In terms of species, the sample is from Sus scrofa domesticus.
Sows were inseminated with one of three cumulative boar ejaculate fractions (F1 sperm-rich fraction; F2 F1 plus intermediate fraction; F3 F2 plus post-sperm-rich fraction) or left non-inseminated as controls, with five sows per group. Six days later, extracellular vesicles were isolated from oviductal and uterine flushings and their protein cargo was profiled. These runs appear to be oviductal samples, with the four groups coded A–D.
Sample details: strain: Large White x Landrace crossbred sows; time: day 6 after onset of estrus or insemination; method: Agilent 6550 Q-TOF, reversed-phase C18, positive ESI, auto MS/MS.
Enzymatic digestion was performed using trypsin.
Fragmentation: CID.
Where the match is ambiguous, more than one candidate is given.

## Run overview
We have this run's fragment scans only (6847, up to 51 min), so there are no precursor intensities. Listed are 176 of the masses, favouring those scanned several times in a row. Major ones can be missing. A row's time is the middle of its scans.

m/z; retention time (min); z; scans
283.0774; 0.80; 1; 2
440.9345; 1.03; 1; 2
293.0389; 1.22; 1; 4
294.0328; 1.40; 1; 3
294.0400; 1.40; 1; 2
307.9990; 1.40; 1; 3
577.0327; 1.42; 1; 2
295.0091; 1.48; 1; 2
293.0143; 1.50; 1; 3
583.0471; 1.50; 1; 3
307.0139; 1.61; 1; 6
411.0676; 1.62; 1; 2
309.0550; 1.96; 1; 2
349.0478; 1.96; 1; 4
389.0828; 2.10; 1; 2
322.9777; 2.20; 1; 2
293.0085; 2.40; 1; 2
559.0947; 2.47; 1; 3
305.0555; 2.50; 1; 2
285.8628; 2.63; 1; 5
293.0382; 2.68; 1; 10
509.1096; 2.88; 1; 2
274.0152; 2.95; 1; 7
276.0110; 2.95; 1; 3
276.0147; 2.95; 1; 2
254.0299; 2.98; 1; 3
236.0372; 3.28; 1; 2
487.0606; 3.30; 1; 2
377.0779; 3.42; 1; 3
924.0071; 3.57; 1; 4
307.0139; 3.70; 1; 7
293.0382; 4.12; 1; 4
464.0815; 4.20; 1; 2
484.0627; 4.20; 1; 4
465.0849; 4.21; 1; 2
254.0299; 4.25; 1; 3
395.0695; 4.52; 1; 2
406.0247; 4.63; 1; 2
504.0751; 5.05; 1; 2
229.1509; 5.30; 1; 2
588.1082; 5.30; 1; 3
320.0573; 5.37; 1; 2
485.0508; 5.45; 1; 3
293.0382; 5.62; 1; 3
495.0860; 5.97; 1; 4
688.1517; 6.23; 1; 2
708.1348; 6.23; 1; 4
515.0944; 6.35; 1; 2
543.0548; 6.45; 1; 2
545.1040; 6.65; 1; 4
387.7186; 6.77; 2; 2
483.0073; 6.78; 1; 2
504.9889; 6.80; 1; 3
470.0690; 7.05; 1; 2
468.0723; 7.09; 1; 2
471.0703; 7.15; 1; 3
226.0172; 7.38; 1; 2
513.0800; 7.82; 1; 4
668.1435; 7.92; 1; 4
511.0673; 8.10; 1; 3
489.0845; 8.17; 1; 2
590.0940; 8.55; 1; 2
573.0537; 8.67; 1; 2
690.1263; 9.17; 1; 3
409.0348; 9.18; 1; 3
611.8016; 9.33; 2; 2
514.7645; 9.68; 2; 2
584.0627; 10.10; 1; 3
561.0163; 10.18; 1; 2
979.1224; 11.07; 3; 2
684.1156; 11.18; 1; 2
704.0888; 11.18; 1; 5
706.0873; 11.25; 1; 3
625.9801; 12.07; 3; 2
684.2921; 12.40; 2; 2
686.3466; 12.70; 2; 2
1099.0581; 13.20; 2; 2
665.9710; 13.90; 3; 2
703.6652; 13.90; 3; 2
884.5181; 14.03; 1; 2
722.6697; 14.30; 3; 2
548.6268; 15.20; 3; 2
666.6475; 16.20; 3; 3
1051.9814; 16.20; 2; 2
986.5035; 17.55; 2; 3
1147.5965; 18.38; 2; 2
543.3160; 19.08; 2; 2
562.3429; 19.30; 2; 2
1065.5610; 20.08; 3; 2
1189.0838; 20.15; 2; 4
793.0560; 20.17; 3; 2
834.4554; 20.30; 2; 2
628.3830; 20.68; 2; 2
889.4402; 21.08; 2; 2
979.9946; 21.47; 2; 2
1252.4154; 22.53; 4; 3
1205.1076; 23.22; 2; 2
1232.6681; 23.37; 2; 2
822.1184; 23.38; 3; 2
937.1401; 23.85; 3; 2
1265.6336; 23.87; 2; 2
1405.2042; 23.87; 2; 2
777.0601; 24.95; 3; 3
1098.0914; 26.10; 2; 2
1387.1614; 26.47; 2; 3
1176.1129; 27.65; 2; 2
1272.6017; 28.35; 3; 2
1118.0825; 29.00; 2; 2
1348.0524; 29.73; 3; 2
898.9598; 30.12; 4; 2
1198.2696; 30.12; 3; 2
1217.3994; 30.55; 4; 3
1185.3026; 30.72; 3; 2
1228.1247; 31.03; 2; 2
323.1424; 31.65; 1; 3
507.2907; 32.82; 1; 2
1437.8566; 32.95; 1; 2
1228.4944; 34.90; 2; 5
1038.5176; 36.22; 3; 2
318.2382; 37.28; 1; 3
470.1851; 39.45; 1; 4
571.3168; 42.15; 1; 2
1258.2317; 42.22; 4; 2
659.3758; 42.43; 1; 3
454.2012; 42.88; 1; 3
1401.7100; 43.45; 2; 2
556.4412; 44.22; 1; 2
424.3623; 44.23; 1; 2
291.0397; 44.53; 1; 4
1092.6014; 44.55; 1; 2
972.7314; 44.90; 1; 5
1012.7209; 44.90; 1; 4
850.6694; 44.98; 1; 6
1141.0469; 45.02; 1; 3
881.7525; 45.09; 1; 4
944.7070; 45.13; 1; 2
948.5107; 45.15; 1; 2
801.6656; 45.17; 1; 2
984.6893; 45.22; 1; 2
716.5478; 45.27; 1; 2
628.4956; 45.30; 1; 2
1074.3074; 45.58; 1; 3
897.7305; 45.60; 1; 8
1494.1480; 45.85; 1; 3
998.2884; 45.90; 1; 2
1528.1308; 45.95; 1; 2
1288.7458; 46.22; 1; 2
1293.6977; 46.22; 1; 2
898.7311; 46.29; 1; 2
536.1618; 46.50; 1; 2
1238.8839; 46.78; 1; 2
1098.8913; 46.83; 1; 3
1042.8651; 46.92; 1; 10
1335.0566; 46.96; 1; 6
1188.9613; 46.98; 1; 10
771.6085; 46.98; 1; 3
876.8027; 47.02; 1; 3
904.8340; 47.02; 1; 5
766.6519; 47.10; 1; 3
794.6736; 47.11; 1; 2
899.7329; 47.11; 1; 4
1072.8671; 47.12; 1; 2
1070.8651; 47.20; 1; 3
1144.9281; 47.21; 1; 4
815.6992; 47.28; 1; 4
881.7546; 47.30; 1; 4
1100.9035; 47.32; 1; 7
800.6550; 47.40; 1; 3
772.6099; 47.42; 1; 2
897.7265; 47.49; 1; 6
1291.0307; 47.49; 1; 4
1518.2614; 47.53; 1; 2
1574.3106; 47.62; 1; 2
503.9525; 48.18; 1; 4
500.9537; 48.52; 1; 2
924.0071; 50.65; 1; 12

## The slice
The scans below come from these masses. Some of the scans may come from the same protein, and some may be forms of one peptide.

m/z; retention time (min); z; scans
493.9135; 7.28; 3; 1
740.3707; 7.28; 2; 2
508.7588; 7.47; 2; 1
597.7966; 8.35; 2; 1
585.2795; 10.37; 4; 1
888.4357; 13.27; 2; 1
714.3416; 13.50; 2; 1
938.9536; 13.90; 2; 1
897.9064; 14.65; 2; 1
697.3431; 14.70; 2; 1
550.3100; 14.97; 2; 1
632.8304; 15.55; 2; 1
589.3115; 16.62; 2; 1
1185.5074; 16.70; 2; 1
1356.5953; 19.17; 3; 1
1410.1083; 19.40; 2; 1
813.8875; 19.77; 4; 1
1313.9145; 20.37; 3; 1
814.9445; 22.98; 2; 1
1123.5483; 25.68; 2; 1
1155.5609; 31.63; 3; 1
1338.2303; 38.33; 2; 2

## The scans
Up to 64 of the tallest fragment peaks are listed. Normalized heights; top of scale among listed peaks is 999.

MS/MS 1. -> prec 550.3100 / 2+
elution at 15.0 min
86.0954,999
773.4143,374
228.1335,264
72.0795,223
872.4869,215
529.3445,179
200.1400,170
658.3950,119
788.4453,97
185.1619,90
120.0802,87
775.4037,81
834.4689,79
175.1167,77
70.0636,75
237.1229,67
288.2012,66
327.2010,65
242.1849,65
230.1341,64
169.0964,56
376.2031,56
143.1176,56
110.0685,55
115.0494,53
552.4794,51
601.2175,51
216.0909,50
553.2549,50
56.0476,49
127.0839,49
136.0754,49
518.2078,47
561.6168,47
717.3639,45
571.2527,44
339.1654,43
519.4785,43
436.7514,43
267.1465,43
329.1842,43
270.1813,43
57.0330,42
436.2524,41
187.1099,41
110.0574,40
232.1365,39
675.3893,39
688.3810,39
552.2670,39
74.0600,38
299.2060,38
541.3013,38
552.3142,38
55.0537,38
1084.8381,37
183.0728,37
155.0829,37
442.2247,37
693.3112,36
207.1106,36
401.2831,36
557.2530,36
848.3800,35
Peak labels: 86.0954 -> imm L/I | 773.4143 -> y7 | 228.1335 -> b3 | 72.0795 -> imm V | 872.4869 -> y8 | 529.3445 -> y5 | 200.1400 -> a3 | 658.3950 -> y6 | 175.1167 -> y1 | 288.2012 -> y2 | 327.2010 -> b4 | 115.0494 -> b2 | 553.2549 -> b6-18 | 436.7514 -> y8^2+ | 270.1813 -> int GIV | 299.2060 -> a4 | 541.3013 -> prec-18^2+ | 442.2247 -> b5 | 401.2831 -> y3
Proposed sequence: GGIVDEGALLR
Match probability: 99%
Not ruled out: nothing close

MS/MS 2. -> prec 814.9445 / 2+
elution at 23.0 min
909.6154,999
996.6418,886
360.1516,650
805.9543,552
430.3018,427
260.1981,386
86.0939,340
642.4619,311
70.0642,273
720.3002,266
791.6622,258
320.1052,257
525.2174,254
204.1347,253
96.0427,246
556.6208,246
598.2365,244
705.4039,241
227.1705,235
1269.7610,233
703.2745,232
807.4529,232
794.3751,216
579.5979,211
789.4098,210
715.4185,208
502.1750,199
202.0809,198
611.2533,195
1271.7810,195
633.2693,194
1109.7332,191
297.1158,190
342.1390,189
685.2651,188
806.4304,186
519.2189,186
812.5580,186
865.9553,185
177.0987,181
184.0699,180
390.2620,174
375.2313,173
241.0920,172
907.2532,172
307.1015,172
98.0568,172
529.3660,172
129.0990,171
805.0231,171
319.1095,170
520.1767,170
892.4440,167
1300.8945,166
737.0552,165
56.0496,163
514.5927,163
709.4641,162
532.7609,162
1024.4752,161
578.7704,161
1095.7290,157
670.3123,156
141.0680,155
Peak labels: 909.6154 -> y9 | 996.6418 -> y10 | 360.1516 -> b4 | 805.9543 -> prec-18^2+ | 430.3018 -> y4 | 260.1981 -> y2 | 86.0939 -> imm L/I | 642.4619 -> y6 | 70.0642 -> imm P | 720.3002 -> b7 | 705.4039 -> y14-18^2+ | 1269.7610 -> y12 | 703.2745 -> b7-17 | 502.1750 -> b5-18 | 202.0809 -> b2 | 633.2693 -> b6 | 1109.7332 -> y11 | 342.1390 -> b4-18 | 806.4304 -> prec-17^2+ | 812.5580 -> y8 | 184.0699 -> b2-18 | 241.0920 -> b3-18 | 529.3660 -> y5 | 319.1095 -> int GTC(cam) | 520.1767 -> b5
Proposed sequence: NSGTC(cam)LSPAVIVGLLK
Match probability: 99%
Not ruled out: nothing close

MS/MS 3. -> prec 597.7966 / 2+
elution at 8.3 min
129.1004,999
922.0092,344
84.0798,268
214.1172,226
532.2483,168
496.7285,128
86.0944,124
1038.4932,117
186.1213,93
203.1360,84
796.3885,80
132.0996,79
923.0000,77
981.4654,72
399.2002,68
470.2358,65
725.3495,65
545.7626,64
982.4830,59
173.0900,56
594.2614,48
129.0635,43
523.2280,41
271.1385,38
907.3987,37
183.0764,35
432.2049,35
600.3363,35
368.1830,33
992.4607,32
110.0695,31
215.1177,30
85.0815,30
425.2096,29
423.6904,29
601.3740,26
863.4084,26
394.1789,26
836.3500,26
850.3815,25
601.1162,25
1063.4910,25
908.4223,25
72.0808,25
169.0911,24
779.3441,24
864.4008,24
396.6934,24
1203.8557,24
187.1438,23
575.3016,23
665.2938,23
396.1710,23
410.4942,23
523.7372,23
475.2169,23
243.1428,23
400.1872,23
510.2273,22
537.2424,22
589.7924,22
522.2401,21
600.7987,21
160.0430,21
Peak labels: 214.1172 -> b2 | 86.0944 -> imm L/I | 186.1213 -> a2 | 203.1360 -> y2 | 796.3885 -> y7 | 981.4654 -> y9 | 399.2002 -> b4 | 271.1385 -> b3 | 992.4607 -> b9 | 72.0808 -> imm V | 243.1428 -> a3
Proposed sequence: VNGQYIMEGLA
Match probability: 35%
Not ruled out: nothing close

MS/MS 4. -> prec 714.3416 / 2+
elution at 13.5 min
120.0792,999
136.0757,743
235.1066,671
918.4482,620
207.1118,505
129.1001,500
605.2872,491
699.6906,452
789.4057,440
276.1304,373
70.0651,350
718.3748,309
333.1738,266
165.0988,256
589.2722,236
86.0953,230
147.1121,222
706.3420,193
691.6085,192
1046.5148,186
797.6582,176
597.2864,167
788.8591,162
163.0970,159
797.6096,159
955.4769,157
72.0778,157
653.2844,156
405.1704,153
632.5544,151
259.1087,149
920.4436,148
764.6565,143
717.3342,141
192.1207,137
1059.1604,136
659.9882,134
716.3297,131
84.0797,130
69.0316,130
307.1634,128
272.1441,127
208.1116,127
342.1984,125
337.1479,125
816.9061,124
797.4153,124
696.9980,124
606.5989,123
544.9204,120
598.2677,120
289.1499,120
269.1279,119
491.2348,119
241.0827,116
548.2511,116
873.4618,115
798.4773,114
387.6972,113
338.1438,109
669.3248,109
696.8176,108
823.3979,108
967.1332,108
Peak labels: 120.0792 -> imm F | 136.0757 -> imm Y | 235.1066 -> b2 | 918.4482 -> y9 | 207.1118 -> a2 | 129.1001 -> y1-18 | 605.2872 -> y6 | 789.4057 -> y8 | 276.1304 -> int FQ | 718.3748 -> y7 | 333.1738 -> y3 | 86.0953 -> imm L/I | 147.1121 -> y1 | 1046.5148 -> y10 | 597.2864 -> y11^2+ | 84.0797 -> imm K-17 | 823.3979 -> b7
Proposed sequence: YAFQEALNSAGEK
Match probability: 99%
Not ruled out: nothing close

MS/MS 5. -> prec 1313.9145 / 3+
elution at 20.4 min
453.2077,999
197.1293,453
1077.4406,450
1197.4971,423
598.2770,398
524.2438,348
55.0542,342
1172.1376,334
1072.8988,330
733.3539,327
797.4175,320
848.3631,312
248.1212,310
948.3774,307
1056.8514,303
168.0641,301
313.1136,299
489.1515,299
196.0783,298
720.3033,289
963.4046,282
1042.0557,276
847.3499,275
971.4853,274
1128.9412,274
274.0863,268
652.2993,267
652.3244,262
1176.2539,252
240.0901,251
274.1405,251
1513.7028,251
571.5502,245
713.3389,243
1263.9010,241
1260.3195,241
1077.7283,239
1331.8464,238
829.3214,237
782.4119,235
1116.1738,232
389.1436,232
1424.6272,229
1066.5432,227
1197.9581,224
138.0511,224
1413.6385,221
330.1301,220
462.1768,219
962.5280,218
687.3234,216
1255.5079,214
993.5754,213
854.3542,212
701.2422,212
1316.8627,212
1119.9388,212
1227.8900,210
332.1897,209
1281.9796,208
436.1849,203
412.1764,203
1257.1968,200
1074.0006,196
Peak labels: 453.2077 -> y3 | 1077.4406 -> y8 | 1197.4971 -> y20-17^2+ | 524.2438 -> y4 | 948.3774 -> y7 | 847.3499 -> b7 | 274.1405 -> int TAT | 829.3214 -> y6-18 | 389.1436 -> b3 | 1424.6272 -> y24-17^2+ | 1413.6385 -> b12-17 | 687.3234 -> y5 | 1255.5079 -> y21^2+ | 1119.9388 -> y18^2+ | 436.1849 -> y3-17
Proposed sequence: C(cam)DLTEVELDNQIVTATQSNLC(cam)DDDIETC(cam)YAYDR
Match probability: 90%
Not ruled out: nothing close

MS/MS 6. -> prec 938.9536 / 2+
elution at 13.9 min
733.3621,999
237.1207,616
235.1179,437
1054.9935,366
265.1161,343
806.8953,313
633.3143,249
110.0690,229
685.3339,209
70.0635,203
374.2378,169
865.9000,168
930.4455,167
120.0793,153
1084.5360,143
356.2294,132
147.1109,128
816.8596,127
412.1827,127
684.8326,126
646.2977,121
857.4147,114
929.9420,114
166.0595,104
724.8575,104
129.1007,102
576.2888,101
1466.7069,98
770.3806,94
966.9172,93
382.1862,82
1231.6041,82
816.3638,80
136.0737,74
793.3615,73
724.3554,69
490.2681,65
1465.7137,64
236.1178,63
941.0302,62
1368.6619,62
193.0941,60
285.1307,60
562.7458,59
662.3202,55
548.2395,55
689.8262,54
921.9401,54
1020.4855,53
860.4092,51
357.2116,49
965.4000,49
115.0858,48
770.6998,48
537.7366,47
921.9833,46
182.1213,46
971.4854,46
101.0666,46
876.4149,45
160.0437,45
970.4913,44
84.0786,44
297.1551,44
Peak labels: 733.3621 -> y13^2+ | 237.1207 -> a2 | 235.1179 -> int PH | 265.1161 -> b2 | 806.8953 -> y14^2+ | 633.3143 -> y6 | 110.0690 -> imm H | 685.3339 -> y12^2+ M+1 | 70.0635 -> imm P | 374.2378 -> y3 | 865.9000 -> b15^2+ | 930.4455 -> prec-17^2+ | 120.0793 -> imm F | 1084.5360 -> y10 | 356.2294 -> y3-18 | 147.1109 -> y1 | 816.8596 -> b14^2+ M+1 | 412.1827 -> b3 | 684.8326 -> y12^2+ | 646.2977 -> b5 | 857.4147 -> y8 | 929.9420 -> prec-18^2+ | 724.8575 -> y13-17^2+ | 129.1007 -> y1-18 | 576.2888 -> y5 | 1466.7069 -> y13 M+1 | 770.3806 -> y7 | 382.1862 -> int FPH | 1231.6041 -> y11 | 816.3638 -> b14^2+ | 136.0737 -> imm Y | 793.3615 -> b6 | 724.3554 -> y13-18^2+ | 1465.7137 -> y13 | 1368.6619 -> y12 | 1020.4855 -> b8 | 357.2116 -> y3-17 | 970.4913 -> y9
Proposed sequence: TYFPHFNLSHGSDQVK
Match probability: 99%
Not ruled out: nothing close

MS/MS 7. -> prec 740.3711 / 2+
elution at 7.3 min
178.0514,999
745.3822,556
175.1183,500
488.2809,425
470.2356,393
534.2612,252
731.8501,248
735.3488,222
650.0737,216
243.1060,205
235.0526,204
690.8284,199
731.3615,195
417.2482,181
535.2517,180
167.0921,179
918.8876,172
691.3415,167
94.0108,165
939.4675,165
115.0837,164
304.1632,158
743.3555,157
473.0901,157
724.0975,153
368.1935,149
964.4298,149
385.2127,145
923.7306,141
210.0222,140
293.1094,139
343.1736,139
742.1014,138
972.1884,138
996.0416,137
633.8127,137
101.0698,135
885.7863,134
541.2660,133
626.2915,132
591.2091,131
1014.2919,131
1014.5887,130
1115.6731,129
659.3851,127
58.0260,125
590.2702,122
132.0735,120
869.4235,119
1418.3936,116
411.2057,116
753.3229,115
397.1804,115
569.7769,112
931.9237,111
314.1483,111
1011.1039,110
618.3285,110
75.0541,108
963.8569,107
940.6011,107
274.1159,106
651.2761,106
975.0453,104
Peak labels: 745.3822 -> y7 | 175.1183 -> y1 | 488.2809 -> y4 | 470.2356 -> b6 | 534.2612 -> y10^2+ | 731.8501 -> prec-17^2+ | 735.3488 -> b8 | 243.1060 -> int GGQ | 690.8284 -> y14^2+ | 731.3615 -> prec-18^2+ | 417.2482 -> y3 | 939.4675 -> y8 | 304.1632 -> y2 | 633.8127 -> y12^2+ | 101.0698 -> imm Q | 541.2660 -> b7 | 569.7769 -> y11^2+
Proposed sequence: VGGQAGAH(cam)GAEALER
Match probability: 75%
Not ruled out: nothing close

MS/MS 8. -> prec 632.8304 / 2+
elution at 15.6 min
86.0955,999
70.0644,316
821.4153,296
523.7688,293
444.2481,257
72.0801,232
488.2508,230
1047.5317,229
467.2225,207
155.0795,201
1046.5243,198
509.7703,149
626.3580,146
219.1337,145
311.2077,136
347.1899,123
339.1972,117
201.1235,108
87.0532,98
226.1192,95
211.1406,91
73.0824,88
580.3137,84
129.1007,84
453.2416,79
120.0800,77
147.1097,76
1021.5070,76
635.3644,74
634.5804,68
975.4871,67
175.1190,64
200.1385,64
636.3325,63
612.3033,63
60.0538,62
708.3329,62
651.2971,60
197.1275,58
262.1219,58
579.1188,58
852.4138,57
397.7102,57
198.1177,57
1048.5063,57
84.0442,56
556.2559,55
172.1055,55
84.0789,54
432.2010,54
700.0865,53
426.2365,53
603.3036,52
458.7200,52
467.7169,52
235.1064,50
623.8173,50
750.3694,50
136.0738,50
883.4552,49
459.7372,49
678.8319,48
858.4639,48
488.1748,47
Peak labels: 86.0955 -> imm L/I | 70.0644 -> imm P | 821.4153 -> b8 | 523.7688 -> b11^2+ | 444.2481 -> y5 | 72.0801 -> imm V | 488.2508 -> b10^2+ | 1047.5317 -> b11 M+1 | 1046.5243 -> b11 | 219.1337 -> y2 | 347.1899 -> y4 | 201.1235 -> y2-18 | 226.1192 -> int PGA | 580.3137 -> b12^2+ | 975.4871 -> b10 | 200.1385 -> a3 | 708.3329 -> b7 | 426.2365 -> y5-18 | 623.8173 -> prec-18^2+ | 459.7372 -> b9^2+
Proposed sequence: AVGHLDDLPGALS
Match probability: 99%
Not ruled out: nothing close

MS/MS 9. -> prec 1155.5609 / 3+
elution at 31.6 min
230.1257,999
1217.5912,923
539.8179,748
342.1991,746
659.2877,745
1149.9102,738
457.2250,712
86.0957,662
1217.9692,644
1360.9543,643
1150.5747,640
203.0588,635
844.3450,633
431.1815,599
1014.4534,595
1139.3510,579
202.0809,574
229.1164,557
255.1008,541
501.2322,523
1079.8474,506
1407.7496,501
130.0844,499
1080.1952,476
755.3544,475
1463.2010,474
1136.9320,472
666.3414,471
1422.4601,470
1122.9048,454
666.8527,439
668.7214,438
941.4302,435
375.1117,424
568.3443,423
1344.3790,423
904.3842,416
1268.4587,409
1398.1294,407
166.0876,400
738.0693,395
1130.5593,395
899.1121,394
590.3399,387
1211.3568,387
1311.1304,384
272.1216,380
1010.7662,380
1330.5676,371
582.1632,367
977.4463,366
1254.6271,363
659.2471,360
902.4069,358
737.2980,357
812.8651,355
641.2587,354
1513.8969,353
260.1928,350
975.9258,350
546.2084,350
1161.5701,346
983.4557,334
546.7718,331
Peak labels: 342.1991 -> b3 | 659.2877 -> b6 | 1149.9102 -> prec-17^3+ | 457.2250 -> b4 | 86.0957 -> imm L/I | 229.1164 -> b2 | 130.0844 -> y1-17 | 666.3414 -> y12^2+ | 375.1117 -> int DSDG | 1330.5676 -> b12-17 | 977.4463 -> y8 | 1254.6271 -> y22^2+ | 260.1928 -> y2 | 1161.5701 -> y10
Proposed sequence: LDLDSDGQLDFQEFLNLIGGLAIAC(cam)HDSFIK
Match probability: 90%
Not ruled out: nothing close

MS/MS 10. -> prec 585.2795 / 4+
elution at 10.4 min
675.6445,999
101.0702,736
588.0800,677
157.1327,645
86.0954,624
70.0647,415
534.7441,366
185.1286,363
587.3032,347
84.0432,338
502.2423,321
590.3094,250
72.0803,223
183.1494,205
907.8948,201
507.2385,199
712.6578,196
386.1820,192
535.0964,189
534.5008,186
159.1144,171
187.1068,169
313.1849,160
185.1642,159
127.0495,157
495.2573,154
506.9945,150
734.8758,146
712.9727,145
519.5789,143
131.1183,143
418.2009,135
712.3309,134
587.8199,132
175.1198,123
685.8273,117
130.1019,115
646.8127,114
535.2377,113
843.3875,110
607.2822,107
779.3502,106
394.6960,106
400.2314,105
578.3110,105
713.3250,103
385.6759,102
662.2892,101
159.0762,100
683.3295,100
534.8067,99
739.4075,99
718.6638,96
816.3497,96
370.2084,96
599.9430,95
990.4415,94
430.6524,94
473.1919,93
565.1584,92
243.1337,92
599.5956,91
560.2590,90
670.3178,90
Peak labels: 675.6445 -> y18^3+ | 101.0702 -> imm Q | 157.1327 -> a2 | 86.0954 -> imm L/I | 70.0647 -> imm P | 185.1286 -> b2 | 84.0432 -> imm E-18 | 72.0803 -> imm V | 907.8948 -> y16^2+ | 313.1849 -> b3 | 519.5789 -> y14^3+ | 418.2009 -> y4 | 175.1198 -> y1 | 685.8273 -> y12^2+ | 843.3875 -> y15^2+ | 385.6759 -> y7^2+ | 683.3295 -> y6
Proposed sequence: ALQPLEEGEDEEKVSHQAGDR selected as M+1
Match probability: 98%
Not ruled out: nothing close

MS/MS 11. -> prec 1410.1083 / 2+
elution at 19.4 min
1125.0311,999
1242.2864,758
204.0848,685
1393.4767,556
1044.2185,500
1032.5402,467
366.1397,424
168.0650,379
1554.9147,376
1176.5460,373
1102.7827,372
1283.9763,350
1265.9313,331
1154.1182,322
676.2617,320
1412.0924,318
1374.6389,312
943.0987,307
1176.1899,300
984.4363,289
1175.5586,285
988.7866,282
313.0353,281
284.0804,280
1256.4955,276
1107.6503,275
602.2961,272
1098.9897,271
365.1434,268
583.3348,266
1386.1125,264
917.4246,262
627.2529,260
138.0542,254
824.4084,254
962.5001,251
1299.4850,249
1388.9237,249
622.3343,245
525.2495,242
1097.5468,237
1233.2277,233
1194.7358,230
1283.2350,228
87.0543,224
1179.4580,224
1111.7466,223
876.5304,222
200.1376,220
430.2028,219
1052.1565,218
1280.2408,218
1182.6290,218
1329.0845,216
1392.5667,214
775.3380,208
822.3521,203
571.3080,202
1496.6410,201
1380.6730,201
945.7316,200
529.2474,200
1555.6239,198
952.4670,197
Peak labels: 365.1434 -> b3 | 87.0543 -> imm N | 822.3521 -> y7 | 1380.6730 -> b12 | 952.4670 -> b8
Proposed sequence: YSNVVFLEVDVDDC(cam)QDVASEC(cam)EVK
Match probability: 60%
Not ruled out: nothing close

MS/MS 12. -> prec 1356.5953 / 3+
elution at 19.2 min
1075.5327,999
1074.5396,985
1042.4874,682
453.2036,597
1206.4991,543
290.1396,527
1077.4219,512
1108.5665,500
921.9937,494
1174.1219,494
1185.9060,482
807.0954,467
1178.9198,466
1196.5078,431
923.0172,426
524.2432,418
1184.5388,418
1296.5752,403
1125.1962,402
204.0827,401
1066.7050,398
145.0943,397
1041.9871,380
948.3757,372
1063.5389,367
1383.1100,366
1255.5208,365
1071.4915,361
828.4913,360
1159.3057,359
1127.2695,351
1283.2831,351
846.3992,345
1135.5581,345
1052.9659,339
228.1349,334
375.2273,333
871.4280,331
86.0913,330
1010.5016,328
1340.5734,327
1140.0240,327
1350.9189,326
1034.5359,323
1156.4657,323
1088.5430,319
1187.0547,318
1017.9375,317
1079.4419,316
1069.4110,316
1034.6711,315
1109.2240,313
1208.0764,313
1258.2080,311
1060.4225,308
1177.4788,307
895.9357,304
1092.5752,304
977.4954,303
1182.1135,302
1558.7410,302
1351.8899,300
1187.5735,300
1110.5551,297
Relative to scan 5, this peptide measures about 128.04 Da heavier. Shared peaks include scan 5's y3, y4, y7, y8 and y21^2+.
Peak labels: 453.2036 -> y3 | 290.1396 -> y2 | 1077.4219 -> y8 | 524.2432 -> y4 | 948.3757 -> y7 | 1255.5208 -> y21^2+ | 1071.4915 -> b9-17 | 846.3992 -> b7 | 871.4280 -> b15-17^2+ | 1350.9189 -> prec-17^3+ | 1088.5430 -> b9 | 1187.0547 -> b21^2+ | 1069.4110 -> y17^2+ | 1060.4225 -> y8-17 | 1558.7410 -> b13
Proposed sequence: KC(cam)DLTEVELDNQIVTATQSNLC(cam)DDDIETC(cam)YAYDR
Match probability: 60%
Not ruled out: nothing close

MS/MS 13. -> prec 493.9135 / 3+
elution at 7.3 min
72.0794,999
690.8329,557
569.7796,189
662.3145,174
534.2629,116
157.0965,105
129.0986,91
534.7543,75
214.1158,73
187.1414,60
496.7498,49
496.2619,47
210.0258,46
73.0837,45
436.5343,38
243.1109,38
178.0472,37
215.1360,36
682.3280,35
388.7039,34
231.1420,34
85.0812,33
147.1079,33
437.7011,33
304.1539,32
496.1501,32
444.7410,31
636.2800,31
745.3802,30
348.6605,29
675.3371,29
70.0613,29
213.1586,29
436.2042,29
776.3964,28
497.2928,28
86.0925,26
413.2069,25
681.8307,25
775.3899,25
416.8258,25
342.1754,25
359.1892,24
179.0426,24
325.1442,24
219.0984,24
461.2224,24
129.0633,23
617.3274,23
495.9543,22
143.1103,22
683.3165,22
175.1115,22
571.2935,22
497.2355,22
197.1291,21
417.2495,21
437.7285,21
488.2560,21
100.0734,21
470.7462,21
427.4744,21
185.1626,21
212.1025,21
Peak labels: 72.0794 -> imm V | 690.8329 -> y14^2+ | 569.7796 -> y11^2+ | 662.3145 -> y13^2+ | 534.2629 -> y10^2+ | 157.0965 -> b2 | 214.1158 -> b3 | 496.7498 -> y9-18^2+ | 73.0837 -> imm V M+1 | 682.3280 -> y14-17^2+ | 745.3802 -> y7 | 413.2069 -> b5 | 681.8307 -> y14-18^2+ | 342.1754 -> b4 | 325.1442 -> b4-17 | 461.2224 -> y8-18^2+ | 617.3274 -> y5 | 497.2355 -> y9-17^2+ | 417.2495 -> y3
Proposed sequence: VGGQAGAH(cam)GAEALER
Match probability: 70%
Not ruled out: nothing close

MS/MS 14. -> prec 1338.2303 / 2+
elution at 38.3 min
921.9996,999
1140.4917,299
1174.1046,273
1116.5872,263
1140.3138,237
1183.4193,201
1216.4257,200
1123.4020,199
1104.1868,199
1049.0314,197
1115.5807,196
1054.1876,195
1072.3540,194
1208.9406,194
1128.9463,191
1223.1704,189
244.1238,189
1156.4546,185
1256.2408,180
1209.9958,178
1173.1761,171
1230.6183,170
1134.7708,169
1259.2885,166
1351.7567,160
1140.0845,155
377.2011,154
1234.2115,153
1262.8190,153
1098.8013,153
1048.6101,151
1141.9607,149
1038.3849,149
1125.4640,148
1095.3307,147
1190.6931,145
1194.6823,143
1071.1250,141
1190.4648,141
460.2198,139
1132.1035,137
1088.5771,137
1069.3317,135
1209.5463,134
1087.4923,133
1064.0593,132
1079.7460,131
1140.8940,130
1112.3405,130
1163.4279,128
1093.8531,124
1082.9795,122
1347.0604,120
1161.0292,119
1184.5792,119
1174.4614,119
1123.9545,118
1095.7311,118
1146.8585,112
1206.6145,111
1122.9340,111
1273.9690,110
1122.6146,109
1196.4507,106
Peak labels: 1116.5872 -> b11-18 | 377.2011 -> y3 | 460.2198 -> b5-18
Proposed sequence: SVGAYLPAVFEEVLDVVNAVILTEK
Match probability: 60%
Not ruled out: nothing close

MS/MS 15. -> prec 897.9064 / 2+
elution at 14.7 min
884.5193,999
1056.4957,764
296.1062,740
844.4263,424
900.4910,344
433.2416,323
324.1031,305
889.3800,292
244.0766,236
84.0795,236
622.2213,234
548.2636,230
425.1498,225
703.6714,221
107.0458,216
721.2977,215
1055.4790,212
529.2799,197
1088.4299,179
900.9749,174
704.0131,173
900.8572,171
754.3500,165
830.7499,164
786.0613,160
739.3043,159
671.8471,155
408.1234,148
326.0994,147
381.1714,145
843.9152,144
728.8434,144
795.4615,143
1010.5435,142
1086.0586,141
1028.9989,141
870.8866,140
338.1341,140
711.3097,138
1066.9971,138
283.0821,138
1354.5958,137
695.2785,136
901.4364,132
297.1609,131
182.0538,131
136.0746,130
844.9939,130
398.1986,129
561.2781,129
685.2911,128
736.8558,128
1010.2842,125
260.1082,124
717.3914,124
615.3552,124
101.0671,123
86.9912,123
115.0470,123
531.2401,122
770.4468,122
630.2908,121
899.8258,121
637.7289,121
Peak labels: 1056.4957 -> y9 | 296.1062 -> a2 | 433.2416 -> y4 | 324.1031 -> b2 | 889.3800 -> prec-17^2+ | 84.0795 -> imm K-17 | 622.2213 -> b5-18 | 548.2636 -> y5 | 425.1498 -> b3 | 721.2977 -> b6-18 | 739.3043 -> b6 | 711.3097 -> a6 | 136.0746 -> imm Y | 531.2401 -> y5-17
Proposed sequence: C(cam)YTNTVPFTYDGQTK
Match probability: 90%
Not ruled out: nothing close

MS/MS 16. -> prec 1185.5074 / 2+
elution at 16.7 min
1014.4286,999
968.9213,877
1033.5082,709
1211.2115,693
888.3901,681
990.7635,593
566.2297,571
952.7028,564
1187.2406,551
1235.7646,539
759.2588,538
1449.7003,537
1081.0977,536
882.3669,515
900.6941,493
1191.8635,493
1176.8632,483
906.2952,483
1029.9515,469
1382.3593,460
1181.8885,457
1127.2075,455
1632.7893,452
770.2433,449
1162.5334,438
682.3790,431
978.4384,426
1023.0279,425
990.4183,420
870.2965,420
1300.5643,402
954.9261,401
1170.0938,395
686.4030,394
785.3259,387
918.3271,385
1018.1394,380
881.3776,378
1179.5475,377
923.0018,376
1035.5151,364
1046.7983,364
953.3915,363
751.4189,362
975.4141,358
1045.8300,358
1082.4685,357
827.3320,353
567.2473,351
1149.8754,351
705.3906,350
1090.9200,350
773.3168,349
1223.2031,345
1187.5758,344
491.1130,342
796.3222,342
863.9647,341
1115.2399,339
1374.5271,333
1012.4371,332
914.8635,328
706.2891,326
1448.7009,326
Peak labels: 566.2297 -> y5 | 906.2952 -> b8-17 | 1632.7893 -> y15 | 1162.5334 -> y10-18 | 881.3776 -> y8
Proposed sequence: C(cam)C(cam)STTQGQGPIWLSEVSC(cam)SGR
Match probability: 60%
Not ruled out: nothing close

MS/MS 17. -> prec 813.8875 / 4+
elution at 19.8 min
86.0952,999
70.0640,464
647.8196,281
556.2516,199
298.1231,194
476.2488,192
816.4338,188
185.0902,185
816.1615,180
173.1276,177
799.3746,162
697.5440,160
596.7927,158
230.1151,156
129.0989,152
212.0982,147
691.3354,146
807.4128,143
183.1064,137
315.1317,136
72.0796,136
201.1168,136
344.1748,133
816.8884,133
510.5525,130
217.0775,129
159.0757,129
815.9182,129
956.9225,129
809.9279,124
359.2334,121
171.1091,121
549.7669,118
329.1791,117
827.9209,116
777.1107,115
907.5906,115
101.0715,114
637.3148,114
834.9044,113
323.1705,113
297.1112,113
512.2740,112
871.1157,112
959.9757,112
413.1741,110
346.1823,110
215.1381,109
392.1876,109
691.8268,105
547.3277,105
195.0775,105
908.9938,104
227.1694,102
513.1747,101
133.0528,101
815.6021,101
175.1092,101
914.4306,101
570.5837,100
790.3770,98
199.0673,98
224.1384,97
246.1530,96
Peak labels: 86.0952 -> imm L/I | 70.0640 -> imm P | 647.8196 -> y11^2+ | 185.0902 -> a2 | 799.3746 -> y14^2+ | 691.3354 -> y12^2+ | 315.1317 -> int QDA | 359.2334 -> y3 | 101.0715 -> imm Q | 834.9044 -> y15^2+ | 195.0775 -> b2-18 | 790.3770 -> y14-18^2+ | 246.1530 -> y2
Proposed sequence: DPQTTQELLTTLQDASESPGENC(cam)QHLLAR
Match probability: 60%
Not ruled out: nothing close

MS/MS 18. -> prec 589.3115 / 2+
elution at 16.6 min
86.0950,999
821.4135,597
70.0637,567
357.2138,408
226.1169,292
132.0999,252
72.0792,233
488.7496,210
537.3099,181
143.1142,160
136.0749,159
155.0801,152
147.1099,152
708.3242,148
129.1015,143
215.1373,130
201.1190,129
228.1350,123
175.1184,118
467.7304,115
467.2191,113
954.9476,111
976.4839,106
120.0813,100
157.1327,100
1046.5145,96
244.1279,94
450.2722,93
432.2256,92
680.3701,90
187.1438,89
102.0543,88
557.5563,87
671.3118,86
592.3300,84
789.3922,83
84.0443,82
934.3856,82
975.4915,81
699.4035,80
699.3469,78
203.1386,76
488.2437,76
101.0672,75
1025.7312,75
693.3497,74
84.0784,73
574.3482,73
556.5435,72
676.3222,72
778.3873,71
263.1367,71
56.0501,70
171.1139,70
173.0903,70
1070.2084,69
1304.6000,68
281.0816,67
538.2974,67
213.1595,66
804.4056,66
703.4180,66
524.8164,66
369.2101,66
Compared with scan 8, the neutral mass is about 87.04 Da lighter. The peaks in common include that scan's b7, b8, b10, b10^2+ and b11. Shifted by that mass: that scan's y2 to 132.0999 (y1 here), y5 to 357.2138 (y4 here).
Peak labels: 86.0950 -> imm L/I | 821.4135 -> b8 | 70.0637 -> imm P | 357.2138 -> y4 | 226.1169 -> int PGA | 132.0999 -> y1 | 72.0792 -> imm V | 155.0801 -> int PG | 708.3242 -> b7 | 228.1350 -> b3 | 1046.5145 -> b11 | 975.4915 -> b10 | 203.1386 -> y2 | 488.2437 -> b10^2+ | 171.1139 -> b2
Proposed sequence: AVGHLDDLPGAL
Match probability: 98%
Not ruled out: nothing close

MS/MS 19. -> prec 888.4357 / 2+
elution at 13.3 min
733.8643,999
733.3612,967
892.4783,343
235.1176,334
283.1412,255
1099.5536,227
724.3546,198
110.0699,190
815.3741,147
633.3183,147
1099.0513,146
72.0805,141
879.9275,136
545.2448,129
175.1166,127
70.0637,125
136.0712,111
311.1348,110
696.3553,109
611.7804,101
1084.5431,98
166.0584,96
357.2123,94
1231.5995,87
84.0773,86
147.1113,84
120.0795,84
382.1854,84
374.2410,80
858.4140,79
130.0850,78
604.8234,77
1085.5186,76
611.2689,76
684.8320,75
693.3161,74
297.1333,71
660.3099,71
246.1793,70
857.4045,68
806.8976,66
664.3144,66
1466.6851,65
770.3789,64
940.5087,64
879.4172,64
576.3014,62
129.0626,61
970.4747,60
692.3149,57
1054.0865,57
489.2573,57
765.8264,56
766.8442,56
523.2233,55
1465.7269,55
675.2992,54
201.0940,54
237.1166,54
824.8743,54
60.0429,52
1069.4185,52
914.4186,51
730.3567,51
Compared with scan 6, the neutral mass is about 101.04 Da lighter. The peaks in common include that scan's y8, y9, y10, y11, y12^2+, y13, y13^2+ and y14^2+. Shifted by that mass, divided by the ion's charge: scan 6's b6 to 692.3149 (b5 here), b15^2+ to 815.3741 (b14^2+ here).
Peak labels: 733.8643 -> y13^2+ M+1 | 733.3612 -> y13^2+ | 235.1176 -> int PH | 283.1412 -> a2 | 724.3546 -> y13-18^2+ | 110.0699 -> imm H | 815.3741 -> b14^2+ | 633.3183 -> y6 | 72.0805 -> imm V | 879.9275 -> prec-17^2+ | 545.2448 -> b4 | 70.0637 -> imm P | 311.1348 -> b2 | 1084.5431 -> y10 | 357.2123 -> y3-17 | 1231.5995 -> y11 | 147.1113 -> y1 | 120.0795 -> imm F | 382.1854 -> int FPH | 374.2410 -> y3 | 130.0850 -> y1-17 | 684.8320 -> y12^2+ | 246.1793 -> y2 | 857.4045 -> y8 | 806.8976 -> y14^2+ | 770.3789 -> y7 | 879.4172 -> prec-18^2+ | 576.3014 -> y5 | 970.4747 -> y9 | 692.3149 -> b5 | 489.2573 -> y4 | 765.8264 -> b13^2+ | 1465.7269 -> y13 | 60.0429 -> imm S
Proposed sequence: YFPHFNLSHGSDQVK
Match probability: 99%
Not ruled out: nothing close

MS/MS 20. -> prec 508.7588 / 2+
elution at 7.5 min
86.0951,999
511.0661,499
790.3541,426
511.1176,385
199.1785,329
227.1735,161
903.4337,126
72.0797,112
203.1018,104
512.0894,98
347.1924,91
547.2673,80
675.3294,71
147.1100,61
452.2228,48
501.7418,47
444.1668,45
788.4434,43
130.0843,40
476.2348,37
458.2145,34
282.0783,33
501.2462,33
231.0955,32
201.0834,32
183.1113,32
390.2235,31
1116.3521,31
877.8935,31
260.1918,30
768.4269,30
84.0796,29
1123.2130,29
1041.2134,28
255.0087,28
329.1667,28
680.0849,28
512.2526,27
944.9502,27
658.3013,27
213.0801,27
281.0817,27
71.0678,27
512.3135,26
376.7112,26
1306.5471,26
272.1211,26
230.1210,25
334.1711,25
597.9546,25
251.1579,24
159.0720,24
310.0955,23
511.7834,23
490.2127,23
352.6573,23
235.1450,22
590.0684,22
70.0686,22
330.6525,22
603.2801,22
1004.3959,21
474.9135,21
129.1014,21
Peak labels: 86.0951 -> imm L/I | 790.3541 -> y7 | 199.1785 -> a2 | 227.1735 -> b2 | 903.4337 -> y8 | 347.1924 -> y3 | 547.2673 -> y5 | 675.3294 -> y6 | 147.1100 -> y1 | 452.2228 -> y8^2+ | 444.1668 -> int DQAE | 130.0843 -> y1-17 | 476.2348 -> y4 | 84.0796 -> imm K-17 | 329.1667 -> y6-18^2+ | 658.3013 -> y6-17 | 272.1211 -> int AEA | 129.1014 -> y1-18
Proposed sequence: ILDQAEAEK
Match probability: 99%
Not ruled out: nothing close

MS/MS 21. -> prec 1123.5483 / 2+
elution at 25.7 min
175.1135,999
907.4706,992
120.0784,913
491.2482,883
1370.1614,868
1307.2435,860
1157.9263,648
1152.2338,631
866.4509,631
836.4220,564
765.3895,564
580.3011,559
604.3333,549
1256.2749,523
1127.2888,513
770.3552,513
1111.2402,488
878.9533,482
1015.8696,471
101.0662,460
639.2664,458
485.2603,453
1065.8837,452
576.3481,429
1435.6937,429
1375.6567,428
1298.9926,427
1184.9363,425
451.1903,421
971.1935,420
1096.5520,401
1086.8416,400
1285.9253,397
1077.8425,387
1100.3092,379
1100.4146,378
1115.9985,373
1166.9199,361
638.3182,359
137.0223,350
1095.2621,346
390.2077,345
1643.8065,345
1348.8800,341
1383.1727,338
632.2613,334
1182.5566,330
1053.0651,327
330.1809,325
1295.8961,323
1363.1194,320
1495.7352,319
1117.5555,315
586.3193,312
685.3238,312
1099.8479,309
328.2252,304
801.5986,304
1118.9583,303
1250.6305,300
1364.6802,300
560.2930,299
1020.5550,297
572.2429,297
Peak labels: 907.4706 -> y8 | 120.0784 -> imm F | 491.2482 -> b4 | 836.4220 -> y7 | 765.3895 -> y6 | 604.3333 -> b5 | 1495.7352 -> y13 | 586.3193 -> b5-18 | 1250.6305 -> y11 | 1364.6802 -> y12 | 1020.5550 -> y9
Proposed sequence: TEFLIFMNTELAAFTQNQK
Match probability: 99%
Not ruled out: nothing close

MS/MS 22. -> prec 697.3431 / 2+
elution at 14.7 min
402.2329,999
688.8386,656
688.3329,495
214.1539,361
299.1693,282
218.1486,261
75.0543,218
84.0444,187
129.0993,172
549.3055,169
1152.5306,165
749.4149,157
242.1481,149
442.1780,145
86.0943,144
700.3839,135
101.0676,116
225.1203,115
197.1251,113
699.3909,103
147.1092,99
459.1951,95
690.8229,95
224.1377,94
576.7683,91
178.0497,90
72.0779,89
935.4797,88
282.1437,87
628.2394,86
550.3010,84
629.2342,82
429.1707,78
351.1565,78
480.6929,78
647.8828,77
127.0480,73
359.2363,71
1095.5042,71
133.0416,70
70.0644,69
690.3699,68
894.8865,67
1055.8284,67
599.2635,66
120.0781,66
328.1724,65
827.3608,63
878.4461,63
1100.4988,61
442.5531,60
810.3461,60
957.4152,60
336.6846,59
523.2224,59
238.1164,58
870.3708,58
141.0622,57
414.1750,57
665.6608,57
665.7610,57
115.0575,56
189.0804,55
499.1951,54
Peak labels: 402.2329 -> y4 | 688.8386 -> prec-18^2+ M+1 | 688.3329 -> prec-18^2+ | 214.1539 -> a2 | 299.1693 -> b3 | 218.1486 -> y2 | 84.0444 -> imm E-18 | 549.3055 -> y5 | 1152.5306 -> y11 | 749.4149 -> y7 | 242.1481 -> b2 | 442.1780 -> b4-17 | 86.0943 -> imm L/I | 225.1203 -> b2-17 | 147.1092 -> y1 | 459.1951 -> b4 | 224.1377 -> b2-18 | 576.7683 -> y11^2+ | 935.4797 -> y9 | 282.1437 -> b3-17 | 628.2394 -> b6-17 | 1095.5042 -> y10 | 133.0416 -> imm C(cam) | 70.0644 -> imm P | 120.0781 -> imm F | 827.3608 -> b8-18 | 878.4461 -> y8 | 499.1951 -> b5-17
Proposed sequence: QLGC(cam)GESLFPSAK
Match probability: 99%
Not ruled out: nothing close

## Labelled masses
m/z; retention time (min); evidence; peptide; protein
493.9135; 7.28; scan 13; VGGQAGAH(cam)GAEALER (uncertain); HBA (or a close relative), if the peptide is right
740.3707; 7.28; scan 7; VGGQAGAH(cam)GAEALER (uncertain); HBA (or a close relative), if the peptide is right
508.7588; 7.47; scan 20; ILDQAEAEK; MVP
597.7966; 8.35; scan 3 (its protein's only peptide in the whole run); VNGQYIMEGLA (only a guess); OSTC, if the peptide is right (rests on one peptide)
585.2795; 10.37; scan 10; ALQPLEEGEDEEKVSHQAGDR selected as M+1; MVP
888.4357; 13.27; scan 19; YFPHFNLSHGSDQVK; HBA (or a close relative)
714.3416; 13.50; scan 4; YAFQEALNSAGEK; TXN
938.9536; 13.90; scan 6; TYFPHFNLSHGSDQVK; HBA (or a close relative)
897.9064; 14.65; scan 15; C(cam)YTNTVPFTYDGQTK; JCHAIN
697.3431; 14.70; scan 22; QLGC(cam)GESLFPSAK; CD5L
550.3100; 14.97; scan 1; GGIVDEGALLR; PHGDH
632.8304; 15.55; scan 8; AVGHLDDLPGALS; HBA (or a close relative)
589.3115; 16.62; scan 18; AVGHLDDLPGAL; HBA (or a close relative)
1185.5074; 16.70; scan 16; C(cam)C(cam)STTQGQGPIWLSEVSC(cam)SGR (uncertain); CD5L, if the peptide is right
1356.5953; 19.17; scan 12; KC(cam)DLTEVELDNQIVTATQSNLC(cam)DDDIETC(cam)YAYDR (uncertain); JCHAIN, if the peptide is right
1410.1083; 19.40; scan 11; YSNVVFLEVDVDDC(cam)QDVASEC(cam)EVK (uncertain); TXN, if the peptide is right
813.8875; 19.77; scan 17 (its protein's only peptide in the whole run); DPQTTQELLTTLQDASESPGENC(cam)QHLLAR (uncertain); Tetratricopeptide repeat protein 38 (A0A8D0N9Z2), if the peptide is right (rests on one peptide)
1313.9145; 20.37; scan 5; C(cam)DLTEVELDNQIVTATQSNLC(cam)DDDIETC(cam)YAYDR; JCHAIN
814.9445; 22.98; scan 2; NSGTC(cam)LSPAVIVGLLK; PHGDH
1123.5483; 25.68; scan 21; TEFLIFMNTELAAFTQNQK; S100A11
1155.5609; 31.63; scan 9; LDLDSDGQLDFQEFLNLIGGLAIAC(cam)HDSFIK; S100A11
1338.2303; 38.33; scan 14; SVGAYLPAVFEEVLDVVNAVILTEK (uncertain); MVP, if the peptide is right

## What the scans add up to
- Scans 1 and 2: 2 peptides of D-3-phosphoglycerate dehydrogenase (PHGDH, A5GFY8). These scans cover residues 237-247 and 365-380 of its 533 residues.
- Scans 5 and 15: 2 peptides of Joining chain of multimeric IgA and IgM (JCHAIN, A0A8D0VP72). These scans cover residues 123-155 and 158-172 of its 186 residues. Scan 12 may belong here too.
- Scans 6, 8, 18 and 19: 4 peptides of Hemoglobin subunit alpha (HBA, P01965). These scans cover residues 41-56 and 69-81 of its 141 residues. Scans 7 and 13 may belong here too.
- Scans 9 and 21: 2 peptides of Protein S100-A11 (S100A11, P31950). These scans cover residues 35-53 and 65-95 of its 99 residues.
- Scans 10 and 20: 2 peptides of Major vault protein (MVP, A0A4X1TW99). These scans cover residues 336-356 and 693-701 of its 900 residues. Scan 14 may belong here too.